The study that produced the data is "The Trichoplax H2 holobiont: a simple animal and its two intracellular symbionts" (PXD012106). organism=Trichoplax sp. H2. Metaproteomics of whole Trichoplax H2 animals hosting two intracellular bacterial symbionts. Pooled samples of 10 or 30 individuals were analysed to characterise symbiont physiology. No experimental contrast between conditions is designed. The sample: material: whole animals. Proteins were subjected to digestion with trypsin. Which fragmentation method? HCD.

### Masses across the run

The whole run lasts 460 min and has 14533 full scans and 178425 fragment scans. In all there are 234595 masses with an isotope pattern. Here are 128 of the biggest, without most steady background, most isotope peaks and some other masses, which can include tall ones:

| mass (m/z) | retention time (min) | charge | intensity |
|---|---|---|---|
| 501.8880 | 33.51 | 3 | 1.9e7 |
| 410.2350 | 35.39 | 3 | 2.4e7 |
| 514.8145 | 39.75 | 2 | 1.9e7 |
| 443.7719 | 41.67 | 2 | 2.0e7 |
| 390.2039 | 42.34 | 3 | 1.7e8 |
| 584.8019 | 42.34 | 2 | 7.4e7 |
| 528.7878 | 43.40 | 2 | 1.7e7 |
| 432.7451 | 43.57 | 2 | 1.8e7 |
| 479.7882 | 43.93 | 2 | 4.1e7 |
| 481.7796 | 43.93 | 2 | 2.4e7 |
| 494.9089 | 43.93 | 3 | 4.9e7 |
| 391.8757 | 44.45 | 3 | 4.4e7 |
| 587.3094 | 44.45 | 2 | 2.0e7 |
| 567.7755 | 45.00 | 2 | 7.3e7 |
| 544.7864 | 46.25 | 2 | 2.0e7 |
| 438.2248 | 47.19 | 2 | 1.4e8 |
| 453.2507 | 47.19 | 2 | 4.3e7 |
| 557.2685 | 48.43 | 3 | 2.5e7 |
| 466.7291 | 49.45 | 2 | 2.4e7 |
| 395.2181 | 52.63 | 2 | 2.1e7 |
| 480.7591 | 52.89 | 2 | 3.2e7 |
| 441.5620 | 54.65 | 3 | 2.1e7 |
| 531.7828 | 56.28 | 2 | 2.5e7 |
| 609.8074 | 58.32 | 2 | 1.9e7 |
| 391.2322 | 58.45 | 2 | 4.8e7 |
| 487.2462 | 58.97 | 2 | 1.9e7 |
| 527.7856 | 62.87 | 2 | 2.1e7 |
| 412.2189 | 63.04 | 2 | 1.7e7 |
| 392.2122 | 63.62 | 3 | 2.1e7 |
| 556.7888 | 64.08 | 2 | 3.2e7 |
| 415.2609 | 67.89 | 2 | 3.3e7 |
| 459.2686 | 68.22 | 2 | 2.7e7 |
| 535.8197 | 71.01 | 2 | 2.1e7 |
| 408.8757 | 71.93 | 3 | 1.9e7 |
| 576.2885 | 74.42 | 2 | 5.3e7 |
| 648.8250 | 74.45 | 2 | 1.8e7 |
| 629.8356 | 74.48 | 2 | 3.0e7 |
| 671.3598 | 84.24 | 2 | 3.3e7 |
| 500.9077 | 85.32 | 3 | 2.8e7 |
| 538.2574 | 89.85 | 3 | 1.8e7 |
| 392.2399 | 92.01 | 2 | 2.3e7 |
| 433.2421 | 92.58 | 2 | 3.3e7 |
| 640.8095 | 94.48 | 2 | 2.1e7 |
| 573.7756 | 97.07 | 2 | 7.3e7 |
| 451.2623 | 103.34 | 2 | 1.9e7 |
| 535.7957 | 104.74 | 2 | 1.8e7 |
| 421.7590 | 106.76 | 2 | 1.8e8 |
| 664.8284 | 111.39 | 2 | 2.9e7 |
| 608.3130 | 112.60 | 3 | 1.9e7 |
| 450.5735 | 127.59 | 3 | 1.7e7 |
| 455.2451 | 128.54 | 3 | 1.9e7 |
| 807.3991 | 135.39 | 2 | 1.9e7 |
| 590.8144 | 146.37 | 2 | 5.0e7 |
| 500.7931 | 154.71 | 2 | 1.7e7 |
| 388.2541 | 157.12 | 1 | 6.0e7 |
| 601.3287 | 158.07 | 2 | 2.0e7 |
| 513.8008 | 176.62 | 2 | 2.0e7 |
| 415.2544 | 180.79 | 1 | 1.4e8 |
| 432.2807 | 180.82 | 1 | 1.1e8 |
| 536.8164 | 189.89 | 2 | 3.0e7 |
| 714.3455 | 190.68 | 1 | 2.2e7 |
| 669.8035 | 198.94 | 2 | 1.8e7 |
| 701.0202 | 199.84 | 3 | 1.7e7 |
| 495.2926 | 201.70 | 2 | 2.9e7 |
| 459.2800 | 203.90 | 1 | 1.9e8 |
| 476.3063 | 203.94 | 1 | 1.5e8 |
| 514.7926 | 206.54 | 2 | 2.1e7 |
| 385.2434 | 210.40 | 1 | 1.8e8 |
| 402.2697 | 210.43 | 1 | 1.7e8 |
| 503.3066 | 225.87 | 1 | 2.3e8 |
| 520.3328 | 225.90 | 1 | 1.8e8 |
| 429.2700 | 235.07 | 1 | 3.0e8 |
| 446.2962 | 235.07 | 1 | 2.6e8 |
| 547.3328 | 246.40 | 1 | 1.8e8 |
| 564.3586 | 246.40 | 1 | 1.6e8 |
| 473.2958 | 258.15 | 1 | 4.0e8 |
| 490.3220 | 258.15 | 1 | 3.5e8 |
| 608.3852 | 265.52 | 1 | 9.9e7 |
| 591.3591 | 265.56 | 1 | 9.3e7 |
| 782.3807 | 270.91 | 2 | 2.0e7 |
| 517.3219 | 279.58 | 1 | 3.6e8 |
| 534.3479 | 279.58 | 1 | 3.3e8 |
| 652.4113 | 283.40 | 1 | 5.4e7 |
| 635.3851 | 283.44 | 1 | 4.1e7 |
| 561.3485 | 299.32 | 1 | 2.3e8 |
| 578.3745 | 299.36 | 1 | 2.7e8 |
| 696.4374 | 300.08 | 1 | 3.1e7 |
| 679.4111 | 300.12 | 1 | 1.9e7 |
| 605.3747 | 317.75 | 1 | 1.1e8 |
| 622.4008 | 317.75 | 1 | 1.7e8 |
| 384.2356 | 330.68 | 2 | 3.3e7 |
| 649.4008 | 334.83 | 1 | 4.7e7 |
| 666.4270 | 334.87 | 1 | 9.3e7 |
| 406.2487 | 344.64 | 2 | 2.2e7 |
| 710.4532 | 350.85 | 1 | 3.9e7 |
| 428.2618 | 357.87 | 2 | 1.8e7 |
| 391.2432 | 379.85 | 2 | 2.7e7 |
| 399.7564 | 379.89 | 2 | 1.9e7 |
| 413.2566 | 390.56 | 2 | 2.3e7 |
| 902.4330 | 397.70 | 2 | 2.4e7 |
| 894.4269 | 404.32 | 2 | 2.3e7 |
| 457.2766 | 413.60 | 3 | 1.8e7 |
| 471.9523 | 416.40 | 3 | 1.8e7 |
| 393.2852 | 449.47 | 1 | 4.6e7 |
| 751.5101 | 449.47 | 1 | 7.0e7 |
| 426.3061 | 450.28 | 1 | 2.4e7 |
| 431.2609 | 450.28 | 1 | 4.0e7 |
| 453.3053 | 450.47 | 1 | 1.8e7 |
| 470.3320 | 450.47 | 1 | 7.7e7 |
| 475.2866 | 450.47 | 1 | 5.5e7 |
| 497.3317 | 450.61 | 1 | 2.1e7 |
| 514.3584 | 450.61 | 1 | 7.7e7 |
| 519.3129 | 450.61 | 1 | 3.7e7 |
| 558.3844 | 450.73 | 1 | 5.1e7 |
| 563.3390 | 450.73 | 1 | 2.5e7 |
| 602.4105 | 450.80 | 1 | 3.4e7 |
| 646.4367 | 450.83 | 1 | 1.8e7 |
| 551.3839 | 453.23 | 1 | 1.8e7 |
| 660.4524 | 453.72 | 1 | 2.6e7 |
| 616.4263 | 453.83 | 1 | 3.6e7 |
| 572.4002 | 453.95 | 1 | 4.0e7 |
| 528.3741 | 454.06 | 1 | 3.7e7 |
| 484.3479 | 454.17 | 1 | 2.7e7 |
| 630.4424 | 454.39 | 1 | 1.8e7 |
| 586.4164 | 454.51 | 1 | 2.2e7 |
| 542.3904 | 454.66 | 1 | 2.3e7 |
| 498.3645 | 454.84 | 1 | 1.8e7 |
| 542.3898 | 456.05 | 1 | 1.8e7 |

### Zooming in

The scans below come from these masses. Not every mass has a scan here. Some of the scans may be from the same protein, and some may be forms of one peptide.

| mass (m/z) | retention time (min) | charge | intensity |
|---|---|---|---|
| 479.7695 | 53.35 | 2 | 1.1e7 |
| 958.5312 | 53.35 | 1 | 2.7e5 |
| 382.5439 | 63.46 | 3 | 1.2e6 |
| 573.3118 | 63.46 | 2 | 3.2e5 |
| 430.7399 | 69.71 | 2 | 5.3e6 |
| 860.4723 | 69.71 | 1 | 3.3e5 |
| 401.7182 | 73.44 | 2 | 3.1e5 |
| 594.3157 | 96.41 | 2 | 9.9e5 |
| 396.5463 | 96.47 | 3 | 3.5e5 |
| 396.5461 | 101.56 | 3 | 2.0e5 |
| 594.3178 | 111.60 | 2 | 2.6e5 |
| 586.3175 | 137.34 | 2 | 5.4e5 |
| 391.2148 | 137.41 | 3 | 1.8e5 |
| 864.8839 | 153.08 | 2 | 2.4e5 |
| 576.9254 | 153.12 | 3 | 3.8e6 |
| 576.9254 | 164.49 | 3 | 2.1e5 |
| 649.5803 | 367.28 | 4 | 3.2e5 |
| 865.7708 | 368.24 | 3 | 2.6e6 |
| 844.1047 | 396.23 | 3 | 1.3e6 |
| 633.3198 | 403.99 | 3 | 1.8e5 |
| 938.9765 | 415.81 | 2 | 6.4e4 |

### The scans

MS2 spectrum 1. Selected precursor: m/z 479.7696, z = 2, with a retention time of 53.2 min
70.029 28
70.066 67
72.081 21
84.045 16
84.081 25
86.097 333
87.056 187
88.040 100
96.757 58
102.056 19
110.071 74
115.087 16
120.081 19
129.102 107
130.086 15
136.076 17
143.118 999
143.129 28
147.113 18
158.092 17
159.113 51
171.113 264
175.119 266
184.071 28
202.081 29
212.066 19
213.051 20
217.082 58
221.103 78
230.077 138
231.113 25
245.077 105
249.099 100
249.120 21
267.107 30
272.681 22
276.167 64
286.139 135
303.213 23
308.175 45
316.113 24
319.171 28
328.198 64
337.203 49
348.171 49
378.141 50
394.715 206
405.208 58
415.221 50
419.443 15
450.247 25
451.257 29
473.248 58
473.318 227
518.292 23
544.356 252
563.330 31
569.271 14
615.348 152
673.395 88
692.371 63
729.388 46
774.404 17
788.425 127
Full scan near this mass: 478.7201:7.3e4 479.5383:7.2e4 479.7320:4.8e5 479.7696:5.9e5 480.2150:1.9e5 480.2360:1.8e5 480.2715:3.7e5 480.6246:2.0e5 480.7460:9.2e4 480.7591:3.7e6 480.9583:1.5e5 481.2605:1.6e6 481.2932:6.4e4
Ranked matches:
* GLDEAGLKR [0.99]
What each peak is: 143.12 -> a2; 86.10 -> L/I immonium; 175.12 -> y1; 171.11 -> b2; 544.36 -> y5; 473.32 -> y4; 394.72 -> y7++; 286.14 -> b3; 788.43 -> y7; 245.08 -> internal DE; 88.04 -> D immonium; 673.40 -> y6; 328.20 -> y6-H2O++; 217.08 -> internal DE-CO; 337.20 -> y6++; 451.26 -> y8++; 84.08 -> K-NH3 immonium; 316.11 -> internal DEA; 303.21 -> y2; 272.68 -> y5++; 102.06 -> E immonium; 158.09 -> y1-NH3; 84.05 -> E-H2O immonium

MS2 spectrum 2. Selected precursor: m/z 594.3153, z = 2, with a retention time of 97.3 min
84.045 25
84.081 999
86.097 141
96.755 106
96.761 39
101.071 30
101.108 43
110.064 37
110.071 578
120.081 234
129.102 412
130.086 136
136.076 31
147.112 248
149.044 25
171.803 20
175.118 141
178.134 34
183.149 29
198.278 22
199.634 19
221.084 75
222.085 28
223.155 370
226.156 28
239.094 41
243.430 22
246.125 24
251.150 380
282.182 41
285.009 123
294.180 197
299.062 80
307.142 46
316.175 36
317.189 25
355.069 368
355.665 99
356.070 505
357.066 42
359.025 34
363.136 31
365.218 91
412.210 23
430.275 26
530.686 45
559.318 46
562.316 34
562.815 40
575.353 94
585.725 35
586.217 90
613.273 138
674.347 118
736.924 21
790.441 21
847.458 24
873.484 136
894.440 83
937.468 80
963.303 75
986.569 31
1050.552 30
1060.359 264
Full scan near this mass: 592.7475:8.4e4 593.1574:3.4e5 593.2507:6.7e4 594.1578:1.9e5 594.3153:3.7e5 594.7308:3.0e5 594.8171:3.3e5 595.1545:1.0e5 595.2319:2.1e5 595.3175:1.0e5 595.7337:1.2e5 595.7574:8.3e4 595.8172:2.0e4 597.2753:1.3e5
Ranked matches:
* HLM[Oxidation]SQPLAFK [0.99]
What each peak is: 84.08 -> K-NH3 immonium; 110.07 -> H immonium; 129.10 -> y1-H2O; 251.15 -> b2; 223.16 -> a2; 147.11 -> y1; 120.08 -> F immonium; 294.18 -> y2; 86.10 -> L/I immonium; 613.27 -> b5; 873.48 -> y8-CH4SO; 130.09 -> y1-NH3; 355.67 -> b6++; 575.35 -> y5; 365.22 -> y3; 894.44 -> b8; 937.47 -> y8; 307.14 -> b5++; 101.11 -> K immonium; 282.18 -> internal PLA; 562.82 -> prec-CH4SO++ isotope; 562.32 -> prec-CH4SO++; 986.57 -> y9-CH4SO; 1050.55 -> y9; 101.07 -> Q immonium; 84.05 -> Q-NH3 immonium; 412.21 -> b7++; 790.44 -> y7

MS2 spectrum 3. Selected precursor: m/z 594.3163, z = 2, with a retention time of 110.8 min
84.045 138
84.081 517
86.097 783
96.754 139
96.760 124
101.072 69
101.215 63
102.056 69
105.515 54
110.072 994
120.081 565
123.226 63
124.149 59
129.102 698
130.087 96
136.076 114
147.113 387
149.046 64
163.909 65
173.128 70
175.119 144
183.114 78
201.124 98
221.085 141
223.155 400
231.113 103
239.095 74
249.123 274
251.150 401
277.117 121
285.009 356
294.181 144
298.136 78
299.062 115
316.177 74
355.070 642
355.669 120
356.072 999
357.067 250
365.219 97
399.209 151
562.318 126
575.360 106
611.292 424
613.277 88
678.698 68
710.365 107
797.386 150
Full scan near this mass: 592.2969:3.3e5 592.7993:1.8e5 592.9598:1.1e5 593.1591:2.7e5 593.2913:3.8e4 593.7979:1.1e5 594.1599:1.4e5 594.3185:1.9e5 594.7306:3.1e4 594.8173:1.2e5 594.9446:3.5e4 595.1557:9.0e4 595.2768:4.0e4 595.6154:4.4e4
The same precursor as scan 2, but 13 min later. The peaks in common include that scan's b2, b5, b6++, y1, y2, y3 and y5.
Ranked matches:
* HLM[Oxidation]SQPLAFK [0.99]
What each peak is: 110.07 -> H immonium; 86.10 -> L/I immonium; 129.10 -> y1-H2O; 120.08 -> F immonium; 84.08 -> K-NH3 immonium; 251.15 -> b2; 223.16 -> a2; 147.11 -> y1; 294.18 -> y2; 84.05 -> Q-NH3 immonium; 562.32 -> prec-CH4SO++; 355.67 -> b6++; 575.36 -> y5; 365.22 -> y3; 130.09 -> y1-NH3; 613.28 -> b5; 298.14 -> b5-H2O++; 101.07 -> Q immonium

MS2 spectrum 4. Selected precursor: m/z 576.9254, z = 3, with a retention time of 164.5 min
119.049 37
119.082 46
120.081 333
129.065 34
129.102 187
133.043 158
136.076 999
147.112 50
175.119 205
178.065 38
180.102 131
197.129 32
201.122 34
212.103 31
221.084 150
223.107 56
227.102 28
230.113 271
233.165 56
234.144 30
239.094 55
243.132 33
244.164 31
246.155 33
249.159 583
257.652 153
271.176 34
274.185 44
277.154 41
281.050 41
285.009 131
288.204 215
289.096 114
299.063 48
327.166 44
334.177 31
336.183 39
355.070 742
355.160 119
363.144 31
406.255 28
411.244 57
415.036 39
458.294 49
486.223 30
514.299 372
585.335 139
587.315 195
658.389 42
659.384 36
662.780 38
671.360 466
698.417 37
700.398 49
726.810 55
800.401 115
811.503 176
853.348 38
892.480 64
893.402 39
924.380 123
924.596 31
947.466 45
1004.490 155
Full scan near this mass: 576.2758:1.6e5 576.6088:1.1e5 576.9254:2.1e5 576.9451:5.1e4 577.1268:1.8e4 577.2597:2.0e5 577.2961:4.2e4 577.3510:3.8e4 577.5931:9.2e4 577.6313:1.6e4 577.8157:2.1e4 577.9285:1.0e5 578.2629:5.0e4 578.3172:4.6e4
Ranked matches:
* YIGAC[Carbamidomethyl]C[Carbamidomethyl]GFEPYHVR [0.99]
What each peak is: 136.08 -> Y immonium; 249.16 -> a2; 671.36 -> y5; 120.08 -> F immonium; 175.12 -> y1; 133.04 -> C(cam) immonium; 1004.49 -> y8; 800.40 -> y6; 289.10 -> internal GAC[Carbamidomethyl]; 411.24 -> y3; 726.81 -> y12++; 947.47 -> y7; 274.19 -> y2; 277.15 -> b2; 336.18 -> y5++; 662.78 -> y10++; 129.07 -> internal GA; 334.18 -> b3; 227.10 -> internal EP

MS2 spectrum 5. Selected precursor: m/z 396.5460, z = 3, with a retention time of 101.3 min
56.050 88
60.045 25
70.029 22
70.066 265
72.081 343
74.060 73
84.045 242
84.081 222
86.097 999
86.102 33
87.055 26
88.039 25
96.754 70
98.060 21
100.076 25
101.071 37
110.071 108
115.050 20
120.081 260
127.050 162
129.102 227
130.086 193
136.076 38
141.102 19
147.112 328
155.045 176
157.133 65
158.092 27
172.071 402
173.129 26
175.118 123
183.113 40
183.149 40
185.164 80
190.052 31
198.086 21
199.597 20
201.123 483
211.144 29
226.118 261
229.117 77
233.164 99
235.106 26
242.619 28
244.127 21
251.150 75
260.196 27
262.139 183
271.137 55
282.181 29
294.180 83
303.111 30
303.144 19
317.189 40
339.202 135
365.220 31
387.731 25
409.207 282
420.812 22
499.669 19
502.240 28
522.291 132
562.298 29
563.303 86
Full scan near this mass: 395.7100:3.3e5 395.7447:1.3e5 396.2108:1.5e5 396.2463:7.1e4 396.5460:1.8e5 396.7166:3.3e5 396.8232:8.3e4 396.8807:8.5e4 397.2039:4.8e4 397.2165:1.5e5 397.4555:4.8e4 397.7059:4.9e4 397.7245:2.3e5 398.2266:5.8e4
The same neutral mass as scan 2, in a different charge state, but 4 min later. Recurring here: that scan's b2, y1, y2 and y3.
Ranked matches:
* HLM[Oxidation]SQPLAFK [0.90]
What each peak is: 86.10 -> L/I immonium; 147.11 -> y1; 70.07 -> P immonium; 120.08 -> F immonium; 84.05 -> Q-NH3 immonium; 129.10 -> y1-H2O; 84.08 -> K-NH3 immonium; 130.09 -> y1-NH3; 339.20 -> internal QPL; 110.07 -> H immonium; 294.18 -> y2; 251.15 -> b2; 74.06 -> y1++; 183.11 -> y3++; 101.07 -> Q immonium; 365.22 -> y3; 282.18 -> internal PLA; 60.05 -> S immonium; 199.60 -> b3++

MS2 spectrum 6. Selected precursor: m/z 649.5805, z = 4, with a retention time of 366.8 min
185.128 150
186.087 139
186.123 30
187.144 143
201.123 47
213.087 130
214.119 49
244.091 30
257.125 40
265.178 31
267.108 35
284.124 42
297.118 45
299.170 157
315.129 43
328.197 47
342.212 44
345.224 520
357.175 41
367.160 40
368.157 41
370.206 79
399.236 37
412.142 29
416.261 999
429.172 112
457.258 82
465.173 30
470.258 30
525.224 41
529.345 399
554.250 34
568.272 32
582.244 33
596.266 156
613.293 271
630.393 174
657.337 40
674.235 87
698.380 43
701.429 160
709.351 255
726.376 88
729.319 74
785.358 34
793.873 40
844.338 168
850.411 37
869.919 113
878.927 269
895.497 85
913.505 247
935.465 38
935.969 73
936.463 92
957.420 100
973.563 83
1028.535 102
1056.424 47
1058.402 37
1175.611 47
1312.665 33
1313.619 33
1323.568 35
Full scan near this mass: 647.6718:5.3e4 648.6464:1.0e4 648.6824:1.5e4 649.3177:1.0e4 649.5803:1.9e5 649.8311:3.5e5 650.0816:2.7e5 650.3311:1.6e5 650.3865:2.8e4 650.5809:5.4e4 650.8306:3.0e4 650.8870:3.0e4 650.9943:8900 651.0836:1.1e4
Ranked matches:
* LANAGADIIGINC[Carbamidomethyl]HFDPDATLAGIR [0.99]
What each peak is: 416.26 -> y4; 345.22 -> y3; 529.35 -> y5; 613.29 -> b7; 878.93 -> y16++; 709.35 -> b8-NH3; 913.51 -> y9; 630.39 -> y6; 701.43 -> y7; 299.17 -> b3; 596.27 -> b7-NH3; 185.13 -> b2; 186.09 -> internal AN; 213.09 -> internal DP; 869.92 -> y16-H2O++; 1028.54 -> y10; 936.46 -> y17++ 2nd isotope; 726.38 -> b8; 895.50 -> y9-H2O; 457.26 -> y9++; 370.21 -> b4; 935.97 -> y17++ isotope; 328.20 -> y3-NH3; 1175.61 -> y11; 342.21 -> y7-H2O++; 315.13 -> internal AGAD; 698.38 -> a8; 284.12 -> internal PDA; 357.18 -> internal GADI; 525.22 -> internal INC[Carbamidomethyl]H; 793.87 -> y14++; 257.13 -> internal ANA; 935.47 -> y17++; 399.24 -> y4-NH3; 850.41 -> y15++; 785.36 -> y14-NH3++; 1312.67 -> y12; 265.18 -> y5++; 244.09 -> internal GAD; 412.14 -> internal NC[Carbamidomethyl]H

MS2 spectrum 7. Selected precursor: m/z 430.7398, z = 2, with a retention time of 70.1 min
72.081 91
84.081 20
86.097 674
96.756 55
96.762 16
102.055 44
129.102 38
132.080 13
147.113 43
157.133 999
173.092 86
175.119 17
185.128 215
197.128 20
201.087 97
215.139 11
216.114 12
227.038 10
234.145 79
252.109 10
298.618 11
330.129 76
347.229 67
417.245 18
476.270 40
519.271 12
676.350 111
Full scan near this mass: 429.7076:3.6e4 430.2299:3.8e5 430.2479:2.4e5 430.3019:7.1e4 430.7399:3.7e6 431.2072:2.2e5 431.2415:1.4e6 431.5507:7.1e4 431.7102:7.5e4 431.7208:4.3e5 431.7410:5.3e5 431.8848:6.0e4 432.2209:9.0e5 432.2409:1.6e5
Ranked matches:
* AIAEELSK [0.99]
What each peak is: 157.13 -> a2; 86.10 -> L/I immonium; 185.13 -> b2; 676.35 -> y6; 201.09 -> internal AE; 173.09 -> internal AE-CO; 234.15 -> y2; 330.13 -> internal AEE; 347.23 -> y3; 102.06 -> E immonium; 147.11 -> y1; 476.27 -> y4; 129.10 -> y1-H2O; 84.08 -> K-NH3 immonium

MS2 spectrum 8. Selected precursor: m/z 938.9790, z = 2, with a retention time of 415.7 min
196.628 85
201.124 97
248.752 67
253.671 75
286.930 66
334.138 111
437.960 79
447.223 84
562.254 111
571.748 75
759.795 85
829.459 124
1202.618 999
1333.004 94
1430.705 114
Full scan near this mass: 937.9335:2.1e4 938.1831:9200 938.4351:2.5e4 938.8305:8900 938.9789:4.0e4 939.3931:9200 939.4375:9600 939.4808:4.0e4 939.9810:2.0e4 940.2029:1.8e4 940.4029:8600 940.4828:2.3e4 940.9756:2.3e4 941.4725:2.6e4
Ranked matches:
* Q[Deamidated]GFIDLPEFPFALEPR [0.85]
What each peak is: 1202.62 -> y10; 829.46 -> y7; 1430.71 -> y12; 562.25 -> b5; 334.14 -> b3; 447.22 -> b4

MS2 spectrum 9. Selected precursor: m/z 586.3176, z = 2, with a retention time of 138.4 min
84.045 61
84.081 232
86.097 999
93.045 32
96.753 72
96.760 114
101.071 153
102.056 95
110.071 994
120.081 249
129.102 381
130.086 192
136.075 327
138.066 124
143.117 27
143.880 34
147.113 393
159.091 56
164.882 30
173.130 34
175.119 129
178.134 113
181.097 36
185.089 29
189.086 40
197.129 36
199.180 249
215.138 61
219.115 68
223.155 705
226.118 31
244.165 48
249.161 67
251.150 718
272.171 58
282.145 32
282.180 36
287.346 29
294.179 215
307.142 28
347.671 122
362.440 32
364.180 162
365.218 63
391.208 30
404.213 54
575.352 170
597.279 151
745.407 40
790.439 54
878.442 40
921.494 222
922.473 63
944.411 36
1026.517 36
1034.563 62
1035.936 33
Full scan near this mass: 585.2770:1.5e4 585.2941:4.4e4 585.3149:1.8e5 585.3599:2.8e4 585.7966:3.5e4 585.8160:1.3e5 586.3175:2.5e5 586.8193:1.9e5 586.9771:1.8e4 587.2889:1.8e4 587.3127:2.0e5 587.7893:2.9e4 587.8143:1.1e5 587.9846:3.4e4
Against scan 2, the neutral mass is about 16.00 Da lighter. Shared peaks include scan 2's b2, y1, y2, y3, y5 and y7. Shifted by that mass, divided by the ion's charge: scan 2's b5 to 597.28, b6++ to 347.67, b7++ to 404.21, b8 to 878.44, y9 to 1034.56.
Ranked matches:
* HLMSQPLAFK [0.99]
What each peak is: 86.10 -> L/I immonium; 110.07 -> H immonium; 251.15 -> b2; 223.16 -> a2; 147.11 -> y1; 129.10 -> y1-H2O; 120.08 -> F immonium; 84.08 -> K-NH3 immonium; 921.49 -> y8; 294.18 -> y2; 130.09 -> y1-NH3; 575.35 -> y5; 364.18 -> b3-H2O; 101.07 -> Q immonium; 597.28 -> b5; 347.67 -> b6++; 365.22 -> y3; 1034.56 -> y9; 84.05 -> Q-NH3 immonium; 790.44 -> y7; 404.21 -> b7++; 878.44 -> b8; 282.18 -> internal PLA; 226.12 -> internal QP

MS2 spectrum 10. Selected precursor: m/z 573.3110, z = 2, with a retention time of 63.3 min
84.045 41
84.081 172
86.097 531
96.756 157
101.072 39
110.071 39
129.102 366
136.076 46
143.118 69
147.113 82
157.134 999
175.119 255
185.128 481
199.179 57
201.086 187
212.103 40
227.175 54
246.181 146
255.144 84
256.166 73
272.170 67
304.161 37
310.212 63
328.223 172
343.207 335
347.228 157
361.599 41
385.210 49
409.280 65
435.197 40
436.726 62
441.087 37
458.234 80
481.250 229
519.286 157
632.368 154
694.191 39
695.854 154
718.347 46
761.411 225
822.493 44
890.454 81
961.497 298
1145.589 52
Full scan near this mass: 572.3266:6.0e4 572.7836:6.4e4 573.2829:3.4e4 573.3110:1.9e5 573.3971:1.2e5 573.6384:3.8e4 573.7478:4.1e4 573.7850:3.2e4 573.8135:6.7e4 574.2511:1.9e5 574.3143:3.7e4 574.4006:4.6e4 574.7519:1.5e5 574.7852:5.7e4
Compared with scan 7, this peptide measures about 285.14 Da heavier. Shared peaks include that scan's b2. Shifted by that mass: that scan's y2 to 519.29 (y4 here), y3 to 632.37 (y5 here), y4 to 761.41 (y6 here), y6 to 961.50 (y8 here).
Ranked matches:
* AIAEELSKER [0.99]
What each peak is: 157.13 -> a2; 86.10 -> L/I immonium; 185.13 -> b2; 961.50 -> y8; 175.12 -> y1; 481.25 -> y8++; 761.41 -> y6; 201.09 -> internal AE; 84.08 -> K-NH3 immonium; 519.29 -> y4; 632.37 -> y5; 890.45 -> y7; 256.17 -> b3; 436.73 -> y7-H2O++; 385.21 -> b4; 84.05 -> E-H2O immonium; 304.16 -> y2

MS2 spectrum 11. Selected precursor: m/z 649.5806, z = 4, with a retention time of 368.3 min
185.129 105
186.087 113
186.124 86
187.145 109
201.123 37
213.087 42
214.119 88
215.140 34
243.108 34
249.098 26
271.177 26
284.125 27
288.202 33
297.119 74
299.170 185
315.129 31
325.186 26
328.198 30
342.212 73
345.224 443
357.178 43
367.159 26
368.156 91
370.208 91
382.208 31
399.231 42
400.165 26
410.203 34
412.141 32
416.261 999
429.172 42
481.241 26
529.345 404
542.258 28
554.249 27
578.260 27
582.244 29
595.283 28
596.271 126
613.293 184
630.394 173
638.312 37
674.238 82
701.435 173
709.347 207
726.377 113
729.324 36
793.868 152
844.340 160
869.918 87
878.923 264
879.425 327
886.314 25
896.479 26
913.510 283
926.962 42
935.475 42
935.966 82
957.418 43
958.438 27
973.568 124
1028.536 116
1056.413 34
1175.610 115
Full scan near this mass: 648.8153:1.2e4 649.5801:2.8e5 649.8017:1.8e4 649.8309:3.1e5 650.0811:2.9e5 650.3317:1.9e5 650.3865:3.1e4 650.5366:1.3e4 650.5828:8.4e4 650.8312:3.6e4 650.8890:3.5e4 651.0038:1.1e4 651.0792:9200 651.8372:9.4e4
Same precursor as scan 6, but 2 min later. Shared peaks include that scan's y6, y7, y9, y10, y11, y14++, y16++ and y17++.
Ranked matches:
* LANAGADIIGINC[Carbamidomethyl]HFDPDATLAGIR [0.99]
What each peak is: 416.26 -> y4; 345.22 -> y3; 529.35 -> y5; 879.43 -> y16++ isotope; 913.51 -> y9; 878.92 -> y16++; 709.35 -> b8-NH3; 299.17 -> b3; 613.29 -> b7; 701.44 -> y7; 630.39 -> y6; 793.87 -> y14++; 596.27 -> b7-NH3; 1028.54 -> y10; 1175.61 -> y11; 186.09 -> internal AN; 726.38 -> b8; 187.15 -> internal TL-CO; 185.13 -> b2; 370.21 -> b4; 869.92 -> y16-H2O++; 342.21 -> y7-H2O++; 357.18 -> internal GADI; 926.96 -> y17-NH3++; 935.48 -> y17++; 213.09 -> internal DP; 399.23 -> y4-NH3; 243.11 -> internal NAG; 410.20 -> b5-NH3; 215.14 -> internal TL; 288.20 -> y2; 412.14 -> internal NC[Carbamidomethyl]H; 315.13 -> internal AGAD; 328.20 -> y3-NH3; 595.28 -> b7-H2O; 284.13 -> internal PDA; 271.18 -> a3; 896.48 -> b10; 481.24 -> b6-NH3

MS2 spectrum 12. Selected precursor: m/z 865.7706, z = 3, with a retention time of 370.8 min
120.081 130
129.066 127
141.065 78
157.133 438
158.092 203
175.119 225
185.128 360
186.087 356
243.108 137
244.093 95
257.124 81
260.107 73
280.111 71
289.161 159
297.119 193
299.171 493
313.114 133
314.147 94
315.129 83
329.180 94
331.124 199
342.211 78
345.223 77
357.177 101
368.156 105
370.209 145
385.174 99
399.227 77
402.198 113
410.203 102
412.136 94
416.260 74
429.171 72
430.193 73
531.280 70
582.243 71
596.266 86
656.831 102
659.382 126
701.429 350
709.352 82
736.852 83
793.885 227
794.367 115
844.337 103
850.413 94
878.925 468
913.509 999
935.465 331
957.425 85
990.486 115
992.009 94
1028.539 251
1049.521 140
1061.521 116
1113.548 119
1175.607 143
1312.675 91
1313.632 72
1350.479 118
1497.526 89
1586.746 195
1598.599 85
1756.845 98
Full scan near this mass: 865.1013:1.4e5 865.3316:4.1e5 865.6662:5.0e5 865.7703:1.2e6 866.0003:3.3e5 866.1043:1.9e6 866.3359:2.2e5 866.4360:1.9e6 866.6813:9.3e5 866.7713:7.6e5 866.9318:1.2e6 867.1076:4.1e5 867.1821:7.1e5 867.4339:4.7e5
The same neutral mass as scan 6, in a different charge state, but 4 min later. Shared peaks include that scan's y7, y9, y10, y11, y12, y15++, y16++ and y17++.
Ranked matches:
* LANAGADIIGINC[Carbamidomethyl]HFDPDATLAGIR [0.99]
What each peak is: 913.51 -> y9; 299.17 -> b3; 878.93 -> y16++; 157.13 -> a2; 185.13 -> b2; 186.09 -> internal AN; 701.43 -> y7; 935.47 -> y17++; 1028.54 -> y10; 175.12 -> y1; 158.09 -> y1-NH3; 1586.75 -> y14; 370.21 -> b4; 1175.61 -> y11; 1049.52 -> y19++; 243.11 -> internal NAG; 120.08 -> F immonium; 129.07 -> internal AG; 1113.55 -> y21++; 656.83 -> y12++; 410.20 -> b5-NH3; 357.18 -> internal GADI; 385.17 -> internal PDAT; 1756.85 -> y16; 244.09 -> internal GAD; 412.14 -> internal NC[Carbamidomethyl]H; 850.41 -> y15++; 992.01 -> y18++; 314.15 -> internal ANAG; 1312.68 -> y12; 596.27 -> b7-NH3; 736.85 -> y13++; 315.13 -> internal AGAD; 709.35 -> b8-NH3; 257.12 -> internal ANA; 342.21 -> y7-H2O++; 345.22 -> y3; 416.26 -> y4

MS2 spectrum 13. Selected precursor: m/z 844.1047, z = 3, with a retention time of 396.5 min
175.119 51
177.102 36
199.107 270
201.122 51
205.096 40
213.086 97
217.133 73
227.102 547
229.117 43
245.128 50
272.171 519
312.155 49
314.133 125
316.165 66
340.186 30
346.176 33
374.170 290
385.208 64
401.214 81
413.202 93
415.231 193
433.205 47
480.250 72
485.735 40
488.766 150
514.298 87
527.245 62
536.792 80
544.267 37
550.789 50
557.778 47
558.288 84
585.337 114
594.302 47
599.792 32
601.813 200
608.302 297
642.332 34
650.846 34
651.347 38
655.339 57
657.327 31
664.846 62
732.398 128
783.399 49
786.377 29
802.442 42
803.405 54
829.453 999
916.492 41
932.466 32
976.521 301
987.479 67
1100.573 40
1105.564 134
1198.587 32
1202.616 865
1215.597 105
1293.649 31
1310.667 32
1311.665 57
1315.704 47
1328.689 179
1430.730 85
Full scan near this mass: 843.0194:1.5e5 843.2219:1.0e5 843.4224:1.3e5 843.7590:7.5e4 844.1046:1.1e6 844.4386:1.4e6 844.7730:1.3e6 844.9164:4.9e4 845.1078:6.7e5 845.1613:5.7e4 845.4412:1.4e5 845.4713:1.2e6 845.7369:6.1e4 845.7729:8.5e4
Against scan 8, this peptide measures about 653.35 Da heavier. Recurring here: that scan's y7, y10 and y12. Moved by the same mass: that scan's b3 to 987.48 (b9 here), b4 to 1100.57 (b10 here), b5 to 1215.60 (b11 here).
Ranked matches:
* TPDVNKQGFIDLPEFPFALEPR [0.99]
What each peak is: 829.45 -> y7; 1202.62 -> y10; 227.10 -> internal PE; 272.17 -> y2; 976.52 -> y8; 608.30 -> b11++; 374.17 -> internal PEF; 199.11 -> b2; 601.81 -> y10++; 415.23 -> y7++; 1328.69 -> b12; 488.77 -> y8++; 1105.56 -> y9; 732.40 -> y6; 314.13 -> b3; 585.34 -> y5; 1215.60 -> b11; 213.09 -> internal PD; 413.20 -> b4; 514.30 -> y4; 1430.73 -> y12; 558.29 -> internal PFALE; 401.21 -> y3; 217.13 -> internal FP-CO; 480.25 -> y8-NH3++; 987.48 -> b9; 316.17 -> internal PFA; 385.21 -> a4; 664.85 -> b12++; 527.25 -> b5; 655.34 -> b6; 1311.67 -> b12-NH3; 175.12 -> y1; 201.12 -> internal ID-CO; 245.13 -> internal FP; 550.79 -> b10++; 312.16 -> internal PDV; 783.40 -> b7; 433.21 -> internal GFID; 1315.70 -> y11; 229.12 -> internal ID; 1100.57 -> b10; 205.10 -> internal GF; 485.74 -> b9-NH3++; 177.10 -> internal GF-CO; 599.79 -> b11-NH3++; 1310.67 -> b12-H2O; 340.19 -> internal LPE

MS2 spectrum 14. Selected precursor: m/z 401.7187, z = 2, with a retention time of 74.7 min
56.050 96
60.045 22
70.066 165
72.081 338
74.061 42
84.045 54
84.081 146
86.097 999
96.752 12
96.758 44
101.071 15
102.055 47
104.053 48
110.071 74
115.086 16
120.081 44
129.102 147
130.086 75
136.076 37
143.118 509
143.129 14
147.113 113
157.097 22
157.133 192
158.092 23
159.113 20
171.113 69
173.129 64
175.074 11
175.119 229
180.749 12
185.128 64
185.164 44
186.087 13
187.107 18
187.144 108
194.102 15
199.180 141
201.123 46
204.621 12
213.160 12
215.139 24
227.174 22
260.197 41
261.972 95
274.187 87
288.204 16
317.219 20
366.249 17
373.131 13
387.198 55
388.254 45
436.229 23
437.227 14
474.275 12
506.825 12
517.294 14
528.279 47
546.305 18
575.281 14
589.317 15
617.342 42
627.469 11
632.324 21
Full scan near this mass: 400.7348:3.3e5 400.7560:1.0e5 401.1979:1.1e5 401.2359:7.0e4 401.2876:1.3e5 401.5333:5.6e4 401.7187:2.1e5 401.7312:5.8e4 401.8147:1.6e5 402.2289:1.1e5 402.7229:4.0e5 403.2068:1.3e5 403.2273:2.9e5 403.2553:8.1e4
Against scan 1, this peptide measures about 156.10 Da lighter. The peaks in common include scan 1's b2. Shifted by that mass: that scan's y2 to 147.11 (y1 here), y4 to 317.22 (y3 here), y5 to 388.25 (y4 here), y6 to 517.29 (y5 here), y7 to 632.32 (y6 here).
Ranked matches:
* GLDEAGLK [0.99]
What each peak is: 86.10 -> L/I immonium; 143.12 -> a2; 129.10 -> y1-H2O; 84.08 -> K-NH3 immonium; 147.11 -> y1; 130.09 -> y1-NH3; 171.11 -> b2; 84.05 -> E-H2O immonium; 102.06 -> E immonium; 388.25 -> y4; 260.20 -> y2; 632.32 -> y6; 317.22 -> y3; 517.29 -> y5

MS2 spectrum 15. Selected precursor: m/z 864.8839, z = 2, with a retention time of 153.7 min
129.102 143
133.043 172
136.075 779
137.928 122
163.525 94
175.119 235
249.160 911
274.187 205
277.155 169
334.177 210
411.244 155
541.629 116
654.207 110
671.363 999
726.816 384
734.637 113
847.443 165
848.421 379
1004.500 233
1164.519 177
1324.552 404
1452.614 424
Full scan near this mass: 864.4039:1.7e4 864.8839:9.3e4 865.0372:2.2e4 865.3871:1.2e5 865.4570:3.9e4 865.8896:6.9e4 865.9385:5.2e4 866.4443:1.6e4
The same neutral mass as scan 4, in a different charge state, but 11 min earlier. Shared peaks include scan 4's b2, b3, y1, y2, y3, y5, y8 and y12++.
Ranked matches:
* YIGAC[Carbamidomethyl]C[Carbamidomethyl]GFEPYHVR [0.99]
What each peak is: 671.36 -> y5; 249.16 -> a2; 136.08 -> Y immonium; 1452.61 -> y12; 1324.55 -> y10; 726.82 -> y12++; 175.12 -> y1; 1004.50 -> y8; 334.18 -> b3; 274.19 -> y2; 1164.52 -> y9; 133.04 -> C(cam) immonium; 277.16 -> b2; 411.24 -> y3

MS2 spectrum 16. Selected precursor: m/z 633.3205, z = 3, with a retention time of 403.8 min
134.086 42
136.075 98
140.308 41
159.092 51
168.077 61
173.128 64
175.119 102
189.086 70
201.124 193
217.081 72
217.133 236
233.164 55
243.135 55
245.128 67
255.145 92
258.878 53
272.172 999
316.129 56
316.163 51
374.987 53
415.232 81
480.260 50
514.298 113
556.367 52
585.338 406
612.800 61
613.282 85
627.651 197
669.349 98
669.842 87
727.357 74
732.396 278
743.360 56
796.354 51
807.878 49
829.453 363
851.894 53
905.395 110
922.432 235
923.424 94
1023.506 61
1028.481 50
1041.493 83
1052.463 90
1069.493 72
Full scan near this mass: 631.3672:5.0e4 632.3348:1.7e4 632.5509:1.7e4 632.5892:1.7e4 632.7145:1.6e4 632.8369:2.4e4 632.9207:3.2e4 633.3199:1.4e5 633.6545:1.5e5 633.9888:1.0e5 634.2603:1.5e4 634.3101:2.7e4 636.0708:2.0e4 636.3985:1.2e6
Relative to scan 13, this peptide measures about 632.35 Da lighter. The peaks in common include scan 13's y1, y2, y4, y5, y6, y7 and y7++.
Ranked matches:
* QGFIDLPEFPFALEPR with a sodium ion in place of a proton (+21.982 Da) (unlocalised) [0.90]
What each peak is: 272.17 -> y2; 585.34 -> y5; 829.45 -> y7; 732.40 -> y6; 217.13 -> internal FP-CO; 922.43 -> b8; 627.65 -> prec-NH3+++; 514.30 -> y4; 905.40 -> b8-NH3; 175.12 -> y1; 669.35 -> y11++; 255.15 -> y2-NH3; 1052.46 -> b9-NH3; 1041.49 -> a9; 415.23 -> y7++; 1069.49 -> b9; 245.13 -> internal FP; 168.08 -> b2-H2O; 612.80 -> y10++; 316.13 -> b3-NH3; 243.14 -> internal LE; 316.16 -> internal PFA; 480.26 -> y8-NH3++

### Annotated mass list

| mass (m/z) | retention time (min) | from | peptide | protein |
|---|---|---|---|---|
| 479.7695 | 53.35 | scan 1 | GLDEAGLKR | Hcy-binding domain-containing protein (B3RR62) |
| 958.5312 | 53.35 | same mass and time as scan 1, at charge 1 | GLDEAGLKR | Hcy-binding domain-containing protein (B3RR62) |
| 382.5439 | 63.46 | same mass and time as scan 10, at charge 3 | AIAEELSKER | Hcy-binding domain-containing protein (B3RR62) |
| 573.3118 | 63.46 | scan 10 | AIAEELSKER | Hcy-binding domain-containing protein (B3RR62) |
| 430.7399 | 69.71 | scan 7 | AIAEELSK | Hcy-binding domain-containing protein (B3RR62) |
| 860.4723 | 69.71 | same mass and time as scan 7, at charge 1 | AIAEELSK | Hcy-binding domain-containing protein (B3RR62) |
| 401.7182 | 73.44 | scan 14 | GLDEAGLK | Hcy-binding domain-containing protein (B3RR62) |
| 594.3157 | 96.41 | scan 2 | HLM[Oxidation]SQPLAFK | Hcy-binding domain-containing protein (B3RR62) |
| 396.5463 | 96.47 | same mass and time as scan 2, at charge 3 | HLM[Oxidation]SQPLAFK | Hcy-binding domain-containing protein (B3RR62) |
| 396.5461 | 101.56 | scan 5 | HLM[Oxidation]SQPLAFK | Hcy-binding domain-containing protein (B3RR62) |
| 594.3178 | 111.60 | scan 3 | HLM[Oxidation]SQPLAFK | Hcy-binding domain-containing protein (B3RR62) |
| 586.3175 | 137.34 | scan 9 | HLMSQPLAFK | Hcy-binding domain-containing protein (B3RR62) |
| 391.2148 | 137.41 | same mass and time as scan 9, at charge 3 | HLMSQPLAFK | Hcy-binding domain-containing protein (B3RR62) |
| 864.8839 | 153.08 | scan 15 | YIGAC[Carbamidomethyl]C[Carbamidomethyl]GFEPYHVR | Hcy-binding domain-containing protein (B3RR62) |
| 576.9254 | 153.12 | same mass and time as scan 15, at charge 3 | YIGAC[Carbamidomethyl]C[Carbamidomethyl]GFEPYHVR | Hcy-binding domain-containing protein (B3RR62) |
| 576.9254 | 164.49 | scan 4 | YIGAC[Carbamidomethyl]C[Carbamidomethyl]GFEPYHVR | Hcy-binding domain-containing protein (B3RR62) |
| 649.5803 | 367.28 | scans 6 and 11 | LANAGADIIGINC[Carbamidomethyl]HFDPDATLAGIR | Hcy-binding domain-containing protein (B3RR62) |
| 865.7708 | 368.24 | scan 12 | LANAGADIIGINC[Carbamidomethyl]HFDPDATLAGIR | Hcy-binding domain-containing protein (B3RR62) |
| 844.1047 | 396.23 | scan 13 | TPDVNKQGFIDLPEFPFALEPR | Hcy-binding domain-containing protein (B3RR62) |
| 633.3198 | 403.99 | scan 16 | QGFIDLPEFPFALEPR with a sodium ion in place of a proton (+21.982 Da) (unlocalised) | Hcy-binding domain-containing protein (B3RR62) |
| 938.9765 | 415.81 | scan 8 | Q[Deamidated]GFIDLPEFPFALEPR | Hcy-binding domain-containing protein (B3RR62) |

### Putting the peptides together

- Scans 1, 2, 3, 4, 5, 6, 7, 8, 9, 10, 11, 12, 13, 14, 15 and 16: 9 peptides of Hcy-binding domain-containing protein (TRIADDRAFT_63716, B3RR62, Trichoplax adhaerens). These scans cover residues 245-269, 274-314 and 335-358 of its 441 residues.